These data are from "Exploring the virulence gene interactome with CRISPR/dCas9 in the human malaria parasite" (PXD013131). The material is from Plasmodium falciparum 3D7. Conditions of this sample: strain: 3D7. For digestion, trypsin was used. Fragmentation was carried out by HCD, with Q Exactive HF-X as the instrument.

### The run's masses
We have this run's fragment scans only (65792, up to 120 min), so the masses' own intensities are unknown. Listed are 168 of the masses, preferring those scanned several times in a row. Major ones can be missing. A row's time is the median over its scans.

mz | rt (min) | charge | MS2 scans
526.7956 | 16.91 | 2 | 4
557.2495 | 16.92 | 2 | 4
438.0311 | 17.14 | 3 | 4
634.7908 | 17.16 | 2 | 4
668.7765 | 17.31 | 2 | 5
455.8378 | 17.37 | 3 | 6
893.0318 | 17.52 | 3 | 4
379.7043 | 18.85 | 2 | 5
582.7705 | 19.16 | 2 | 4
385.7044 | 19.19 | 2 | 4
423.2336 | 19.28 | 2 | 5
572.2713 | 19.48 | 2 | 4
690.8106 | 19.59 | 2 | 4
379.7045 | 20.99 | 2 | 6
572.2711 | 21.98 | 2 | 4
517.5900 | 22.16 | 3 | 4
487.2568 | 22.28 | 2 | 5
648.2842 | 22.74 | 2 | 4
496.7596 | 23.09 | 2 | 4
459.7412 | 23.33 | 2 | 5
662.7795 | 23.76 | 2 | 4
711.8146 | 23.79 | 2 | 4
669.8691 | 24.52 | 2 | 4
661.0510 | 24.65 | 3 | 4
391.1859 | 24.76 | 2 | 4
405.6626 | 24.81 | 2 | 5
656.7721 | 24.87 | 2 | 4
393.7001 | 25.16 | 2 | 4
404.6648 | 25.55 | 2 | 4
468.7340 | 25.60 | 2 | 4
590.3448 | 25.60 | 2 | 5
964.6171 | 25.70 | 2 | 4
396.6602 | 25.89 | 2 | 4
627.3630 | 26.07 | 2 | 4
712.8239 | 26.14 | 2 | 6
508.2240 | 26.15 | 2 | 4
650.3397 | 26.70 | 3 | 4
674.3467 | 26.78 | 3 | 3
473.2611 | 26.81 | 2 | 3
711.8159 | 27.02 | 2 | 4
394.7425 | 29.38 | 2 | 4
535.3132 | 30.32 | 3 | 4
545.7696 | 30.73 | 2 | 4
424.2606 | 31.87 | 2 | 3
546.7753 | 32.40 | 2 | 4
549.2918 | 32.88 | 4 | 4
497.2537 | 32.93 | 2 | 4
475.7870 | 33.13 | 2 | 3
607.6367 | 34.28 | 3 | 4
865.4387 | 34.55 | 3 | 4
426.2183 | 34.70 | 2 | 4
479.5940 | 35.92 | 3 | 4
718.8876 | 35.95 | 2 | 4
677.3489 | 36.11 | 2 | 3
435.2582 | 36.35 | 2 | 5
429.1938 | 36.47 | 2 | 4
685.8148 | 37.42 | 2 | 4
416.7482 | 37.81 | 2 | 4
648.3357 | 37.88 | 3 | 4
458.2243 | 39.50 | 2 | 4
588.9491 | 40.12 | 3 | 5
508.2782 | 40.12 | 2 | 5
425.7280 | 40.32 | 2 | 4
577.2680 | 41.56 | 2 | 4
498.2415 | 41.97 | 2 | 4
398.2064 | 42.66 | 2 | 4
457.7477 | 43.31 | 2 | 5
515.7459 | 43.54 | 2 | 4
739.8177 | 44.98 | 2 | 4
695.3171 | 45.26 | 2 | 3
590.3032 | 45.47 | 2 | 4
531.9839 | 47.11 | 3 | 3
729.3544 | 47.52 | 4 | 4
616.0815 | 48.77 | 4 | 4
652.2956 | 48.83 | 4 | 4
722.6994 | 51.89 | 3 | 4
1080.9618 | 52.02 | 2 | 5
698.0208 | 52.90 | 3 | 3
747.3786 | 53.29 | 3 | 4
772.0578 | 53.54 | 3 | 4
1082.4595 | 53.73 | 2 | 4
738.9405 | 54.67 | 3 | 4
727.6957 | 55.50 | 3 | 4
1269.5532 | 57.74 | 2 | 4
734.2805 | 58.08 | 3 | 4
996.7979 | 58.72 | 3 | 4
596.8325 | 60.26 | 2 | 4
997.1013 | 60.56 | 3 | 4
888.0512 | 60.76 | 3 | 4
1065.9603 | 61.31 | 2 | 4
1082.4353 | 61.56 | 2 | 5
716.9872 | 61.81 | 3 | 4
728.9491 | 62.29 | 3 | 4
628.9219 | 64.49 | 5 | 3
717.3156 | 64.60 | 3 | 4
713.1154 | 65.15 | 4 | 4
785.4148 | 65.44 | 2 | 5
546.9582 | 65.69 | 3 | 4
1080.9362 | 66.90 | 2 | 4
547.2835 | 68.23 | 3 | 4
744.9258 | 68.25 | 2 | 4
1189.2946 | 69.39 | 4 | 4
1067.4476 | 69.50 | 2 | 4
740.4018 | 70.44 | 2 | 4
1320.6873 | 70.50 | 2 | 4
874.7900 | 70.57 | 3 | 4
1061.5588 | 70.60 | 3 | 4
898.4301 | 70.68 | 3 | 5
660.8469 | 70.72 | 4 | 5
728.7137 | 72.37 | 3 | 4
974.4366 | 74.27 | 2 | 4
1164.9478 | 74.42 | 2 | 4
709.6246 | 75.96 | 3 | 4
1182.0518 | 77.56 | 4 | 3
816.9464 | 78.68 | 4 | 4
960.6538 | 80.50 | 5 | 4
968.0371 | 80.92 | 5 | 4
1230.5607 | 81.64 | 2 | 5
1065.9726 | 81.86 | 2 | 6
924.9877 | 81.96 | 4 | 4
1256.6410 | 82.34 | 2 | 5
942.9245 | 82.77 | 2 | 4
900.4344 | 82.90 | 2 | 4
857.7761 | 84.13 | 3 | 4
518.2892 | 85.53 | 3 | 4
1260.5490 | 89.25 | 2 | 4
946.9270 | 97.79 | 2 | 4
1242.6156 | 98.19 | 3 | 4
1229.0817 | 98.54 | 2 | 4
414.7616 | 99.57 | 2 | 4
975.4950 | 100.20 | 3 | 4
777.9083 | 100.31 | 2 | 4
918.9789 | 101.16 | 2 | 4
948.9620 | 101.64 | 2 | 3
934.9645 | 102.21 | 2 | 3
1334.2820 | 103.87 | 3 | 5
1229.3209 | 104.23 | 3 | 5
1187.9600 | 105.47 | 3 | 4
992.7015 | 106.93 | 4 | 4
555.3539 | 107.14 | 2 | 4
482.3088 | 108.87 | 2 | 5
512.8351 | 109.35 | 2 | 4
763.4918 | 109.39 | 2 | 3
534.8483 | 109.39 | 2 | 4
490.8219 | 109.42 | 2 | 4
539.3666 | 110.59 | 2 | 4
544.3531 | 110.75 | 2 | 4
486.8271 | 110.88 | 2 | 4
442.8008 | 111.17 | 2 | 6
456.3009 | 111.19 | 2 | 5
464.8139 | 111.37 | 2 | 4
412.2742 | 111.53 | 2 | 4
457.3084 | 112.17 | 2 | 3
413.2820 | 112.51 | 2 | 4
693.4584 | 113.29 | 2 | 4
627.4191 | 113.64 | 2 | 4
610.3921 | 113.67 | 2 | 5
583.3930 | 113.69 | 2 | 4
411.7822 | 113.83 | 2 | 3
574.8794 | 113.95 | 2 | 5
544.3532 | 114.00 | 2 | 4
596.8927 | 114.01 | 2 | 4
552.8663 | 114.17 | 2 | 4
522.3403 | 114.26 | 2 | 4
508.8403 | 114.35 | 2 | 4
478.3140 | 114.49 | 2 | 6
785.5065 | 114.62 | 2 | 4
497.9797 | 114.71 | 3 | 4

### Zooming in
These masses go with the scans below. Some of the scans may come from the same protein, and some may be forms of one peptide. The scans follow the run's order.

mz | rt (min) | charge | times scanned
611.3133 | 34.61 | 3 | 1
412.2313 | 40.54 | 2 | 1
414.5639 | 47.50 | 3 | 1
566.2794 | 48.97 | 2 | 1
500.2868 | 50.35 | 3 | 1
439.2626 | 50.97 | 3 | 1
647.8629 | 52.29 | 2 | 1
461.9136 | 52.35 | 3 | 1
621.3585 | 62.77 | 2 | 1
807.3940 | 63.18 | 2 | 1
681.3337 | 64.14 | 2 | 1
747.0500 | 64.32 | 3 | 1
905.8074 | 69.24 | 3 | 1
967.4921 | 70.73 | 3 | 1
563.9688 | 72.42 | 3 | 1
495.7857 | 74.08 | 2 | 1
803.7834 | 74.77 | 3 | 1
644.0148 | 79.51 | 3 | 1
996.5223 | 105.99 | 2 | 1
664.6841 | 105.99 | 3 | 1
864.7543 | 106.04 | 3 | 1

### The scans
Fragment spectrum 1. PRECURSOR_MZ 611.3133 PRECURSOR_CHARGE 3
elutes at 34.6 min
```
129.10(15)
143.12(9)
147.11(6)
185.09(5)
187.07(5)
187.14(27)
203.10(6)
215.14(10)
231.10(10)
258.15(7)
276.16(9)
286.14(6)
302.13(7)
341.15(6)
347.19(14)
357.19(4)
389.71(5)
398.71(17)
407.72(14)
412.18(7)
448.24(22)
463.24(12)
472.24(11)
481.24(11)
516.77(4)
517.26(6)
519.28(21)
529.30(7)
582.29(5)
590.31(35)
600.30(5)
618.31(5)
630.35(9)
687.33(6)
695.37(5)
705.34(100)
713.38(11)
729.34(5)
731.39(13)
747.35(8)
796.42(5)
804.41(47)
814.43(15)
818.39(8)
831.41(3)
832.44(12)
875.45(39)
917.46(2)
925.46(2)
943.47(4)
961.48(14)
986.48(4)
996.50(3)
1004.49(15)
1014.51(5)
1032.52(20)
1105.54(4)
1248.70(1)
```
Peptide call: no confident match

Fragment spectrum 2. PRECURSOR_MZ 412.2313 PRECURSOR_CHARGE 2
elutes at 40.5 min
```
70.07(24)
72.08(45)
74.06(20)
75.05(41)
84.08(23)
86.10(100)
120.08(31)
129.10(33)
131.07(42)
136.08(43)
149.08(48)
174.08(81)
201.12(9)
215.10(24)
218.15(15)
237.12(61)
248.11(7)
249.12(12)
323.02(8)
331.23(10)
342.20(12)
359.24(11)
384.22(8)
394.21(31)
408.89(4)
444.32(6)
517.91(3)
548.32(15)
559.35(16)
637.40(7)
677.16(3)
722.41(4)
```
Peptide call: TYDILAK, probability 99%
Explained peaks: 86.10 immonium L/I, 237.12 a2, 136.08 immonium Y, 129.10 y1-H2O, 84.08 immonium K-NH3, 74.06 a1, 559.35 y5, 218.15 y2, 342.20 internal DIL, 331.23 y3, 201.12 y2-NH3, 444.32 y4, 722.41 y6

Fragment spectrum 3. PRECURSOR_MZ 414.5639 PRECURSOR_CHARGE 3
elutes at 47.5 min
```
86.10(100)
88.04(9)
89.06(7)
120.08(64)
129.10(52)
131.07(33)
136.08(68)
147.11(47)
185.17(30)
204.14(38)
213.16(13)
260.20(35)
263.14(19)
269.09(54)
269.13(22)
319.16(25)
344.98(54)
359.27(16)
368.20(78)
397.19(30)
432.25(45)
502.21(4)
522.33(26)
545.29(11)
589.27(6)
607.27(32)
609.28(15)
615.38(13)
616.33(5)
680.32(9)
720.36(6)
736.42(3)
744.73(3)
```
Peptide call: KFESDIYVLK, probability 99%
Explained peaks: 86.10 immonium L/I, 136.08 immonium Y, 120.08 immonium F, 129.10 y1-H2O, 147.11 y1, 260.20 y2, 607.27 b5, 185.17 internal VL-CO, 522.33 y4, 263.14 internal YV, 359.27 y3, 213.16 internal VL, 88.04 immonium D, 589.27 b5-H2O, 720.36 b6

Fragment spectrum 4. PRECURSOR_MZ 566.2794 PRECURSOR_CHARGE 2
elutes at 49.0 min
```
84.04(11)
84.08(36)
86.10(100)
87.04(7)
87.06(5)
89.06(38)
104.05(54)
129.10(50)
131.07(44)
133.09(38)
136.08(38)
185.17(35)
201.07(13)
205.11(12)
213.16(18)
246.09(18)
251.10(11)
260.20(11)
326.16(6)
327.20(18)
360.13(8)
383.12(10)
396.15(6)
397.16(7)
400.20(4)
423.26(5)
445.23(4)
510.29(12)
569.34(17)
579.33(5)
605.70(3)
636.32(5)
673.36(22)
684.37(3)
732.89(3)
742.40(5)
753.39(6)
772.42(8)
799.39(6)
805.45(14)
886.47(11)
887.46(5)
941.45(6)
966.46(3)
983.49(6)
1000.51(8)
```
Peptide call: MNNVYSYLK, probability 99%
Explained peaks: 86.10 immonium L/I, 104.05 immonium M, 129.10 y1-H2O, 136.08 immonium Y, 84.08 immonium K-NH3, 673.36 y5, 246.09 b2, 510.29 y4, 260.20 y2, 886.47 y7, 360.13 b3, 772.42 y6, 1000.51 y8, 983.49 y8-NH3, 87.06 immonium N, 423.26 y3

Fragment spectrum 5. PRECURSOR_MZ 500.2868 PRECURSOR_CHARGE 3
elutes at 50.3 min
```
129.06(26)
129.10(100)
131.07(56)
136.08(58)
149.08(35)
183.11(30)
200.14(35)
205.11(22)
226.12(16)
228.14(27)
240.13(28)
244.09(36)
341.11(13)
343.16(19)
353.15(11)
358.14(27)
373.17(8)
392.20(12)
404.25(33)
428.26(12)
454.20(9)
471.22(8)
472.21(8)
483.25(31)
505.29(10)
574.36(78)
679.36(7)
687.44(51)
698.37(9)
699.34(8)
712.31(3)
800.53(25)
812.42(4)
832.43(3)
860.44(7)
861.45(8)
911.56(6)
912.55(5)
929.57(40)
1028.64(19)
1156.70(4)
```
Peptide call: LNDQVEILGIKEK, probability 99%
Explained peaks: 129.10 y1-H2O, 574.36 y5, 687.44 y6, 929.57 y8, 200.14 a2, 404.25 y3, 358.14 internal NDQ, 228.14 b2, 800.53 y7, 343.16 b3, 1028.64 y9, 428.26 internal GIKE, 454.20 b4-NH3, 699.34 b6, 471.22 b4, 911.56 y8-H2O, 912.55 y8-NH3, 812.42 b7, 1156.70 y10

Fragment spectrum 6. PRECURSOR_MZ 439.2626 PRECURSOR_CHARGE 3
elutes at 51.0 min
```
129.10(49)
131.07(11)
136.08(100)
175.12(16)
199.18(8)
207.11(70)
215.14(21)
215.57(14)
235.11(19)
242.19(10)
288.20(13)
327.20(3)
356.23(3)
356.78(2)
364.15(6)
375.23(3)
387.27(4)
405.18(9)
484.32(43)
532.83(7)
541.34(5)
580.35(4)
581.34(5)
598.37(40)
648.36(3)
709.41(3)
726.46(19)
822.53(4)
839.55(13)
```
Peptide call: AYEILKNPVLR, probability 99%
Explained peaks: 136.08 immonium Y, 207.11 a2, 484.32 y4, 598.37 y5, 726.46 y6, 235.11 b2, 175.12 y1, 839.55 y7, 288.20 y2, 242.19 internal LK, 532.83 y9-NH3 2+, 364.15 b3, 541.34 y9 2+, 581.34 y5-NH3, 387.27 y3, 822.53 y7-NH3, 356.23 internal LKN

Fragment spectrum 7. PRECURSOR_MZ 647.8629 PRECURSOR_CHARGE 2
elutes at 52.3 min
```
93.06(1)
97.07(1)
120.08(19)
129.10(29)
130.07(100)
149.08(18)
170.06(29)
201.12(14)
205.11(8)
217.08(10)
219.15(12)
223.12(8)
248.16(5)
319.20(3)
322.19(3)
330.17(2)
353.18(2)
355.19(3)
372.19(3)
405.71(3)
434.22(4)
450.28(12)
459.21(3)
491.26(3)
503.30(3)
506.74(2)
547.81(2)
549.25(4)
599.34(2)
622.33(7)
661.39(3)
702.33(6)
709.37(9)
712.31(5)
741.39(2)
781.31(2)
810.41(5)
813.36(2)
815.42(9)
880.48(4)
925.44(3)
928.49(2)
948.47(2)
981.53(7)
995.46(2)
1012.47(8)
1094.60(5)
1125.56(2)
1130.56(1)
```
Peptide call: TVITGIEMFRK, probability 90%
Explained peaks: 129.10 y1-H2O, 120.08 immonium F, 201.12 b2, 450.28 y3, 981.53 y8, 1094.60 y9, 880.48 y7, 491.26 y8 2+, 547.81 y9 2+

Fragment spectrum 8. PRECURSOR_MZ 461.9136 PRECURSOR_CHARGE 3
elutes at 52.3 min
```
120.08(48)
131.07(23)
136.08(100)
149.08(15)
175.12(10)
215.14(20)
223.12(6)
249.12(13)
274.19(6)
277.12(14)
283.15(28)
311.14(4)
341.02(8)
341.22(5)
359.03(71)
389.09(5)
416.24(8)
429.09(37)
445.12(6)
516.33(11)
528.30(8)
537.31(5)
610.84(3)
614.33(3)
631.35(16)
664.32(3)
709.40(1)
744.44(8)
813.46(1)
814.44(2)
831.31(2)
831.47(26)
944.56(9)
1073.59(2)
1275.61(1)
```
Peptide call: YFELSLDNKVR, probability 99%
Explained peaks: 136.08 immonium Y, 120.08 immonium F, 283.15 a2, 831.47 y7, 631.35 y5, 277.12 internal FE, 249.12 internal FE-CO, 516.33 y4, 175.12 y1, 944.56 y8, 744.44 y6, 416.24 y7 2+, 528.30 y9-H2O 2+, 274.19 y2, 537.31 y9 2+, 311.14 b2, 614.33 y5-NH3, 610.84 y10 2+, 814.44 y7-NH3, 813.46 y7-H2O

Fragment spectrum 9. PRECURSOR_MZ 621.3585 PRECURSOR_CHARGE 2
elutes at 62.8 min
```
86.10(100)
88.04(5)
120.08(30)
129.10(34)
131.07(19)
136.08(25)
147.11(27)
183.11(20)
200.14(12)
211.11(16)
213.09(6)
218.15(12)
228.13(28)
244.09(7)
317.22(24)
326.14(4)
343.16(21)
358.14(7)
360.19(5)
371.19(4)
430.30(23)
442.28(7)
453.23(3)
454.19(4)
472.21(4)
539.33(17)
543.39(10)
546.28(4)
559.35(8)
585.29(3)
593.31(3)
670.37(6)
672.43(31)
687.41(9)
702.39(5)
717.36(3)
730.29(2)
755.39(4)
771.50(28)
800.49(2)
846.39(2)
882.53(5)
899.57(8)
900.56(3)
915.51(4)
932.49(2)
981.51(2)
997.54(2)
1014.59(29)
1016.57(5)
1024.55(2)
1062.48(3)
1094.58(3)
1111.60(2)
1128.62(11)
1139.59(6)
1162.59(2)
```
Against scan 5, this peptide measures about 257.14 Da lighter. Shared peaks include scan 5's b2 and b3. Moved by the same mass: that scan's y3 to 147.11 (y1 here), y5 to 317.22 (y3 here), y6 to 430.30 (y4 here), y7 to 543.39 (y5 here), y8 to 672.43 (y6 here).
Peptide call: LNDQVEILGIK, probability 99%
Explained peaks: 86.10 immonium L/I, 129.10 y1-H2O, 672.43 y6, 1014.59 y9, 771.50 y7, 228.13 b2, 147.11 y1, 317.22 y3, 430.30 y4, 343.16 b3, 211.11 b2-NH3, 200.14 a2, 1128.62 y10, 543.39 y5, 899.57 y8, 244.09 internal DQ, 358.14 internal NDQ, 88.04 immonium D, 882.53 y8-NH3, 454.19 b4-NH3, 472.21 internal DQVE, 326.14 b3-NH3, 1111.60 y10-NH3

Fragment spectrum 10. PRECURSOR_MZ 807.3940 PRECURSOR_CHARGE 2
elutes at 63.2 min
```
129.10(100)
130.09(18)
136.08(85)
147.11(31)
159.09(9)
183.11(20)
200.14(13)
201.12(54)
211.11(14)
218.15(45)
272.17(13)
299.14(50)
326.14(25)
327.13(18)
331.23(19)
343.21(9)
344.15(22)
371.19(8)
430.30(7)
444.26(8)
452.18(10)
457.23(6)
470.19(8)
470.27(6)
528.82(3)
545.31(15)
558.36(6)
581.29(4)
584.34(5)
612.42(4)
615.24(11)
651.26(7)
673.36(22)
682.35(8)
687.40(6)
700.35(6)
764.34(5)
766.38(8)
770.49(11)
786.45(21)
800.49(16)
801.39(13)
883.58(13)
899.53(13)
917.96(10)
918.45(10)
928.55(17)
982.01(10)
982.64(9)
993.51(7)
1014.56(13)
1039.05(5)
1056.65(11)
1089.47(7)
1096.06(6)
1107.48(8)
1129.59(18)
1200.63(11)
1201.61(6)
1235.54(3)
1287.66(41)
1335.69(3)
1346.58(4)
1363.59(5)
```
Peptide call: YYSADDLLQTTAPR, probability 99%
Explained peaks: 136.08 immonium Y, 299.14 a2, 1287.66 y12, 673.36 y6, 344.15 internal DDL, 786.45 y7, 1129.59 y10, 327.13 b2, 545.31 y5, 272.17 y2, 899.53 y8, 1014.56 y9, 1200.63 y11, 343.21 y3, 371.19 internal TTAP, 444.26 y4, 457.23 internal DDLL

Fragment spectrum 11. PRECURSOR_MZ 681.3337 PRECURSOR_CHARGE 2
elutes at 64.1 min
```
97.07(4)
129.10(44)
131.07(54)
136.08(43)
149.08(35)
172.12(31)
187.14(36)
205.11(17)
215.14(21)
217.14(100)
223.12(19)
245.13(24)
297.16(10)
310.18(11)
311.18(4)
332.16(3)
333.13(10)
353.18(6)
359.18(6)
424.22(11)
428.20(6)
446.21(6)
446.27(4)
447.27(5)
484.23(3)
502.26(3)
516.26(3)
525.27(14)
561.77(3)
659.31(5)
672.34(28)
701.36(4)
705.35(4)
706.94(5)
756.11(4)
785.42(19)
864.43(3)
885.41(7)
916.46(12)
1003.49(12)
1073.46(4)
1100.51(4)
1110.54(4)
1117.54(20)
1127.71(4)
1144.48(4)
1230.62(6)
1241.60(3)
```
Peptide call: MLNSMIFTNYK, probability 99%
Explained peaks: 217.14 a2, 129.10 y1-H2O, 136.08 immonium Y, 672.34 y5, 245.13 b2, 1117.54 y9, 785.42 y6, 525.27 y4, 1003.49 y8, 916.46 y7, 310.18 y2, 424.22 y3, 333.13 internal NSM, 446.21 b4, 359.18 b3, 1230.62 y10, 428.20 b4-H2O, 1100.51 y9-NH3, 332.16 internal SMI

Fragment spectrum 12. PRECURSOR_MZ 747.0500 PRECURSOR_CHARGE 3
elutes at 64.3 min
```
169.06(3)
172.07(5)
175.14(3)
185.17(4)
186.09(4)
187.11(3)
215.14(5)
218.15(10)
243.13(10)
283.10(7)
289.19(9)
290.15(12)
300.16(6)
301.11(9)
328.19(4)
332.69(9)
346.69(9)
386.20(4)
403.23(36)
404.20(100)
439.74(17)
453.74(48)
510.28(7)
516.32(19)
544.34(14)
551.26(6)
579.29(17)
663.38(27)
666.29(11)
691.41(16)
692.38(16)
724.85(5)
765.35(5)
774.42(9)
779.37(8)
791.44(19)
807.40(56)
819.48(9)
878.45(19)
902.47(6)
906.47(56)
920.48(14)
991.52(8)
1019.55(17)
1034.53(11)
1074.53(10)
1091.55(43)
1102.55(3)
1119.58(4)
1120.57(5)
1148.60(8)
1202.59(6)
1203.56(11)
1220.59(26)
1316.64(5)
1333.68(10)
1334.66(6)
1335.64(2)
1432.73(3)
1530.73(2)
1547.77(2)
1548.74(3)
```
Peptide call: no reliable match

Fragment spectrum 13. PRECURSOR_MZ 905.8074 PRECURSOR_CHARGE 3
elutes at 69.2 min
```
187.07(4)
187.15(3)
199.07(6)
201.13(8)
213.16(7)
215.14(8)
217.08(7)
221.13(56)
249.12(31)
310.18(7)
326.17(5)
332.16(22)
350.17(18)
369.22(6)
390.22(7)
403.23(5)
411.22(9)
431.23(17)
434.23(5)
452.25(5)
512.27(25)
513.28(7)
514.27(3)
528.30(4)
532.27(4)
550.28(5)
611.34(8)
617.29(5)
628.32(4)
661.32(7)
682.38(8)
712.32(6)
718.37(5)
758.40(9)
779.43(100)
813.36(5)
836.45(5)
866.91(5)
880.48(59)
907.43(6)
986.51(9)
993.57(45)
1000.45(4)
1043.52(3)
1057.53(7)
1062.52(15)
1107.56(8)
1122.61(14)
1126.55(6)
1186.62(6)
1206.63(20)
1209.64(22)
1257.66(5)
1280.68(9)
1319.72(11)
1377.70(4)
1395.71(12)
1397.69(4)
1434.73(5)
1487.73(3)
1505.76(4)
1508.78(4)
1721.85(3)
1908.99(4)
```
Peptide call: unknown

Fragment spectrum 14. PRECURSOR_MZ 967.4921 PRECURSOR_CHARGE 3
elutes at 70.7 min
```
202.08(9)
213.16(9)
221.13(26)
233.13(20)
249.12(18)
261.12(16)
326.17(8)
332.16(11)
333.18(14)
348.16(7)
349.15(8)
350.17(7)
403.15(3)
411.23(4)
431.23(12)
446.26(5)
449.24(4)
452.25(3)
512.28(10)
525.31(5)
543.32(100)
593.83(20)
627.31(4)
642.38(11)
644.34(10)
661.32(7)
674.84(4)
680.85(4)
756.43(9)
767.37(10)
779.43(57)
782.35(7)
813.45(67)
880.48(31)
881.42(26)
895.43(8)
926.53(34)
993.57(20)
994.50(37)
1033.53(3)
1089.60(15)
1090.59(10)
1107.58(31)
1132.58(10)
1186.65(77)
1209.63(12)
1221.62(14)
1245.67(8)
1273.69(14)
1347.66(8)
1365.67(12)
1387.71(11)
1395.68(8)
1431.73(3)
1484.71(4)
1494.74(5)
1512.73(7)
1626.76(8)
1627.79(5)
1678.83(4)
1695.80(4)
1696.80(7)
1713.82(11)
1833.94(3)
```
Peptide call: IVNSDTHNIINGSFNSPYIGNVPLGEK at M+1, probability 99%
Explained peaks: 543.32 y5, 1186.65 y11, 813.45 y8, 994.50 b9, 926.53 y9, 1107.58 b10, 881.42 b8, 593.83 y11 2+, 233.13 internal PY-CO, 261.12 internal PY, 1089.60 y10, 1273.69 y12, 333.18 y3, 1221.62 b11, 431.23 internal PYIG, 1365.67 b13, 1713.82 b16, 642.38 y6, 1387.71 y13, 644.34 internal PYIGNV, 767.37 b7, 756.43 y7, 202.08 internal NS, 213.16 b2, 1347.66 b13-H2O, 1626.76 b15, 349.15 internal SFN, 1696.80 b16-NH3, 348.16 internal SPY, 1512.73 b14, 525.31 y5-H2O, 1494.74 b14-H2O, 446.26 y4, 674.84 b13-NH3 2+, 1695.80 b16-H2O, 1678.83 y16

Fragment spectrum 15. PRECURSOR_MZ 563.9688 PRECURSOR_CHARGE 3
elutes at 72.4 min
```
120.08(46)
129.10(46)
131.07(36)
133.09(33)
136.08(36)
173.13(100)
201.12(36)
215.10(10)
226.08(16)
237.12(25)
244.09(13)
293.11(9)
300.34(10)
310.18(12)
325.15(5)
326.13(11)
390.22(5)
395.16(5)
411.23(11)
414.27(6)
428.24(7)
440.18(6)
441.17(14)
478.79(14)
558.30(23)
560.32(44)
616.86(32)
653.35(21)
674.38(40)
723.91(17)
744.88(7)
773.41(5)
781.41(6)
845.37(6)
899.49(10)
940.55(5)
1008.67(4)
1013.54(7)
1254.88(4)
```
Peptide call: QDVDLYEILGVNRR, probability 99%
Explained peaks: 560.32 y9 2+, 674.38 y11 2+, 136.08 immonium Y, 616.86 y10 2+, 723.91 y12 2+, 226.08 b2-H2O, 441.17 b4-NH3, 478.79 y8 2+, 244.09 b2, 326.13 b3-NH3, 428.24 y3-NH3, 845.37 b7-H2O, 414.27 y7 2+, 440.18 b4-H2O, 325.15 b3-H2O

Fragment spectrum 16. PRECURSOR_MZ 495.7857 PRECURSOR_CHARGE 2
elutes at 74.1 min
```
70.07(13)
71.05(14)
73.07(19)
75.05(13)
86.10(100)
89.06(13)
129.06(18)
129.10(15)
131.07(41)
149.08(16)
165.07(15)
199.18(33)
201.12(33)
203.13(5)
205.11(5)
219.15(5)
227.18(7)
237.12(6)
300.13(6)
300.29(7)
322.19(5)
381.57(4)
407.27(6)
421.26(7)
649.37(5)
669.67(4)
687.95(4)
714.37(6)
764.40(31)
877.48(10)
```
Peptide call: IIDLDVFR, probability 99%
Explained peaks: 86.10 immonium L/I, 199.18 a2, 764.40 y6, 877.48 y7, 227.18 b2, 421.26 y3, 649.37 y5, 322.19 y2

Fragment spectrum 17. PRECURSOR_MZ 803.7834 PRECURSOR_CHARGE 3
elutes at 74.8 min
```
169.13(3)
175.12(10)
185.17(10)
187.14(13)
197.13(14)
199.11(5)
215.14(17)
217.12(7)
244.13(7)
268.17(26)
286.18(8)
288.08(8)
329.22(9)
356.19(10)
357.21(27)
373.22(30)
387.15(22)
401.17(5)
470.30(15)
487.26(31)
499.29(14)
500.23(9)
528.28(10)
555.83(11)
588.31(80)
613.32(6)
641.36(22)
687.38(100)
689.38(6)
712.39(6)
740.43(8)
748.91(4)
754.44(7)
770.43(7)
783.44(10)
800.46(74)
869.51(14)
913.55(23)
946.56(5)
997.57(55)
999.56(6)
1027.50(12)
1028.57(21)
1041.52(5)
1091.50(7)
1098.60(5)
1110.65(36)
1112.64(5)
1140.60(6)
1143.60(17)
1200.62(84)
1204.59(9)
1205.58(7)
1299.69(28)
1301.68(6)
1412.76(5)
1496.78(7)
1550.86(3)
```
Peptide call: LTAAIGKDVQIVGDDLLVTNPTR, probability 99%
Explained peaks: 687.38 y6, 1200.62 y11, 588.31 y5, 800.46 y7, 997.57 b10, 1110.65 b11, 487.26 y4, 373.22 y3, 1299.69 y12, 357.21 b4, 268.17 b3-H2O, 913.55 y8, 387.15 internal VGDD, 1028.57 y9, 1143.60 y10, 215.14 b2, 470.30 b5, 869.51 b9, 499.29 b10 2+, 197.13 b2-H2O, 187.14 a2, 555.83 b11 2+, 783.44 y7-NH3, 175.12 y1, 356.19 y3-NH3, 329.22 a4, 288.08 internal GDD, 286.18 b3, 244.13 internal KD, 401.17 internal GDDL, 199.11 internal PT

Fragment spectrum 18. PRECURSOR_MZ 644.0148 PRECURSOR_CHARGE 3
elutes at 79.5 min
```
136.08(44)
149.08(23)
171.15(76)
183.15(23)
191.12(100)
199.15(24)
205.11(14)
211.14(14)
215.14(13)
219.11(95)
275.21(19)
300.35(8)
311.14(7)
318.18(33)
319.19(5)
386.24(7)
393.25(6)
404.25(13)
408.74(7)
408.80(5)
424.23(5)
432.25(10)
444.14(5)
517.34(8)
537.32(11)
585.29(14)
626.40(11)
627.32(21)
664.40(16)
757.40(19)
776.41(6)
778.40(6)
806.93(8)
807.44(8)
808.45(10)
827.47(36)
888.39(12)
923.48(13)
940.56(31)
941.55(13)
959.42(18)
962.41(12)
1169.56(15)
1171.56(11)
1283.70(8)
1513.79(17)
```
Peptide call: AFVVGSSDNLLYFIEKK, probability 99%
Explained peaks: 191.12 a2, 219.11 b2, 171.15 internal VV-CO, 136.08 immonium Y, 827.47 y6, 318.18 b3, 940.56 y7, 199.15 internal VV, 757.40 y13 2+, 275.21 y2, 1513.79 y13, 664.40 y5, 404.25 y3, 517.34 y4, 806.93 y14 2+, 386.24 y3-H2O, 311.14 internal YF, 424.23 internal LYF

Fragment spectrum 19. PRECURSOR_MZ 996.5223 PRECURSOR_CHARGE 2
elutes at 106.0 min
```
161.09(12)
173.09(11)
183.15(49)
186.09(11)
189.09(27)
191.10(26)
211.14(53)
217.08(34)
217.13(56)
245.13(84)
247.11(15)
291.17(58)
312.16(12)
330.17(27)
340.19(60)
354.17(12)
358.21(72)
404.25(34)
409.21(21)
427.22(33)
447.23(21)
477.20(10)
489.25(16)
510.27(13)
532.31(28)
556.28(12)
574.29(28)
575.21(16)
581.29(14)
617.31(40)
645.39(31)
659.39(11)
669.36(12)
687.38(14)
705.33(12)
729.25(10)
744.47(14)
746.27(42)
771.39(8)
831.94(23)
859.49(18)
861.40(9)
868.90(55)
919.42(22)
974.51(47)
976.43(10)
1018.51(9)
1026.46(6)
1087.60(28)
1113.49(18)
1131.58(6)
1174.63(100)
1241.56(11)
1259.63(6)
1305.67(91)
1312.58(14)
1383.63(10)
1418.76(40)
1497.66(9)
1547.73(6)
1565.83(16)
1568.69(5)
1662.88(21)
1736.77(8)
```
Peptide call: TDLPFLMSIDDVLQISGK, probability 99%
Explained peaks: 1174.63 y11, 1305.67 y12, 245.13 internal PF, 358.21 internal LPF, 291.17 y3, 217.13 internal PF-CO, 211.14 internal LP, 183.15 internal LP-CO, 974.51 y9, 1418.76 y13, 217.08 b2, 404.25 y4, 427.22 b4, 645.39 y6, 1087.60 y10, 574.29 b5, 532.31 y5, 330.17 b3, 189.09 a2, 831.94 y15 2+, 1662.88 y15, 409.21 b4-H2O, 859.49 y8, 489.25 internal PFLM, 1565.83 y14, 744.47 y7, 687.38 b6, 312.16 b3-H2O, 556.28 b5-H2O, 669.36 b6-H2O

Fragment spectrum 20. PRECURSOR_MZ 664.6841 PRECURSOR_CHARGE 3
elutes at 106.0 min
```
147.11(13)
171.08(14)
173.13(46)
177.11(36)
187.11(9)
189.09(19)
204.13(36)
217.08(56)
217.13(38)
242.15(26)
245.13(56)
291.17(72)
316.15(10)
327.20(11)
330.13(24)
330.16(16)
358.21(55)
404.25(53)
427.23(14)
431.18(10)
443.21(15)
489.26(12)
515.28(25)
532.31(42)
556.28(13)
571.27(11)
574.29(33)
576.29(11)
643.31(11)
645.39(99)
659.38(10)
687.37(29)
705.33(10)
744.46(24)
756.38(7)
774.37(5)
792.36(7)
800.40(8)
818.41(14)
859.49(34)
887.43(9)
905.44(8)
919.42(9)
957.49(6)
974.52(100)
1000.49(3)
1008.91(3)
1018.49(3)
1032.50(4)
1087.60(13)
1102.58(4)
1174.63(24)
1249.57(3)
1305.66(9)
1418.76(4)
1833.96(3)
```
Same neutral mass as scan 19, in a different charge state and at about the same time. Recurring here: that scan's y6, y7, y8, y9, y10, y11, y12 and y13.
Peptide call: TDLPFLMSIDDVLQISGK, probability 99%
Explained peaks: 974.52 y9, 645.39 y6, 291.17 y3, 217.08 b2, 245.13 internal PF, 358.21 internal LPF, 404.25 y4, 532.31 y5, 217.13 internal PF-CO, 204.13 y2, 859.49 y8, 574.29 b5, 687.37 b6, 242.15 internal LQ, 515.28 y5-NH3, 744.46 y7, 1174.63 y11, 330.13 internal DDV, 189.09 a2, 330.16 b3, 818.41 b7, 147.11 y1, 1087.60 y10, 556.28 b5-H2O, 489.26 internal PFLM, 576.29 internal PFLMS, 431.18 internal SIDD, 316.15 internal SID, 187.11 y2-NH3, 1305.66 y12, 887.43 b8-H2O, 905.44 b8, 800.40 b7-H2O, 957.49 y9-NH3, 1418.76 y13

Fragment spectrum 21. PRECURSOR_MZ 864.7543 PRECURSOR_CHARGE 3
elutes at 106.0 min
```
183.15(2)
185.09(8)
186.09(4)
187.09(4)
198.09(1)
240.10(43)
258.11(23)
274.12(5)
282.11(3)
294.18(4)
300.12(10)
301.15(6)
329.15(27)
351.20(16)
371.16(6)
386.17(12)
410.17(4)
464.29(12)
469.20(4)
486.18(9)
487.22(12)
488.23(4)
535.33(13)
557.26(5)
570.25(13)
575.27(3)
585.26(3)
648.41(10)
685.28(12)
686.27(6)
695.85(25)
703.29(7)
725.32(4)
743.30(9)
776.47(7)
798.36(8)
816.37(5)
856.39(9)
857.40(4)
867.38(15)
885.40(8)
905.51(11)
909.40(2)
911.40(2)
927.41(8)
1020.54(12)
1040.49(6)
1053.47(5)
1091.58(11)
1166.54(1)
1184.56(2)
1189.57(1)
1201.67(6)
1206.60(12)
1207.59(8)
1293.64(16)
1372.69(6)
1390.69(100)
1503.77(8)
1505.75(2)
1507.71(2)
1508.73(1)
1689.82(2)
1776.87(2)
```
Peptide call: [Acetyl]-TNAGTTDLSWLPSDADEQLALGFK, probability 99%
Explained peaks: 1390.69 y13, 240.10 b2-H2O, 329.15 b3, 695.85 y13 2+, 258.11 b2, 1293.64 y12, 351.20 y3, 570.25 b6-H2O, 535.33 y5, 386.17 b4, 685.28 b7-H2O, 1206.60 y11, 1020.54 y9, 464.29 y4, 487.22 b5, 905.51 y8, 1091.58 y10, 300.12 internal PSD, 648.41 y6, 486.18 internal PSDAD, 885.40 b9-H2O, 798.36 b8-H2O, 185.09 internal PS, 1503.77 y14, 703.29 b7, 776.47 y7, 1372.69 y13-H2O, 301.15 a3, 371.16 internal PSDA, 274.12 internal SW, 816.37 b8, 186.09 internal NA, 294.18 y2, 469.20 b5-H2O, 282.11 internal PSD-H2O, 1184.56 b11-H2O, 1776.87 y16, 1189.57 y11-NH3

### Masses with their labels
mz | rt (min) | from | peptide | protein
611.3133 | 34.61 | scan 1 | unknown | -
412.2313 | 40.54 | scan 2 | TYDILAK | Armadillo repeat protein (Q8IKR2)
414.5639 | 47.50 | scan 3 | KFESDIYVLK | Elongation factor Tu (Q8IE20)
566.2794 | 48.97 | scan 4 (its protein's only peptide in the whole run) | MNNVYSYLK | AP2 domain transcription factor, putative (C6KSY0) (rests on one peptide)
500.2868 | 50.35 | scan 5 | LNDQVEILGIKEK | Elongation factor Tu (Q8IE20)
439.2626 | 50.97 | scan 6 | AYEILKNPVLR | DnaJ protein, putative (Q8IKA6)
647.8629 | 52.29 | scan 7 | TVITGIEMFRK | Elongation factor Tu (Q8IE20)
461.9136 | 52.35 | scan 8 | YFELSLDNKVR | Inner membrane complex sub-compartment protein 3 (Q8IKM6)
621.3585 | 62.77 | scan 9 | LNDQVEILGIK | Elongation factor Tu (Q8IE20)
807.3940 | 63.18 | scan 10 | YYSADDLLQTTAPR | At4g15545-like C-terminal domain-containing protein (Q8I308)
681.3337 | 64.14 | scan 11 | MLNSMIFTNYK | Armadillo repeat protein (Q8IKR2)
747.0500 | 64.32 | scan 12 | unknown | -
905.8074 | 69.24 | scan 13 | unknown | -
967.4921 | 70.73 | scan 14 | IVNSDTHNIINGSFNSPYIGNVPLGEK at M+1 | At4g15545-like C-terminal domain-containing protein (Q8I308)
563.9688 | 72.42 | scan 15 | QDVDLYEILGVNRR | DnaJ protein, putative (Q8IKA6)
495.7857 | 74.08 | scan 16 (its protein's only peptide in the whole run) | IIDLDVFR | TBC domain-containing protein, putative (A0A144A0A3) (rests on one peptide)
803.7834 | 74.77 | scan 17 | LTAAIGKDVQIVGDDLLVTNPTR | ENO
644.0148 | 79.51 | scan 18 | AFVVGSSDNLLYFIEKK | Transcription elongation factor s-II, putative (Q8IBV2)
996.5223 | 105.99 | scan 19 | TDLPFLMSIDDVLQISGK | Elongation factor Tu (Q8IE20)
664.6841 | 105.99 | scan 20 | TDLPFLMSIDDVLQISGK | Elongation factor Tu (Q8IE20)
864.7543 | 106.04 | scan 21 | [Acetyl]-TNAGTTDLSWLPSDADEQLALGFK | At4g15545-like C-terminal domain-containing protein (Q8I308)

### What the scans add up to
- Scans 2 and 11: 2 peptides of Armadillo repeat protein (PF3D7_1456700, Q8IKR2). These scans cover residues 208-218 and 666-672 of its 684 residues.
- Scans 3, 5, 7, 9, 19 and 20: 5 peptides of Elongation factor Tu (PF3D7_1330600, Q8IE20). These scans cover residues 318-335, 350-362, 366-376 and 416-425 of its 505 residues.
- Scans 6 and 15: 2 peptides of DnaJ protein, putative (PF3D7_1473200, Q8IKA6). These scans cover residues 5-18 and 237-247 of its 454 residues.
- Scans 10, 14 and 21: 3 peptides of At4g15545-like C-terminal domain-containing protein (PF3D7_0914400, Q8I308). These scans cover residues 2-25, 124-137 and 156-182 of its 249 residues.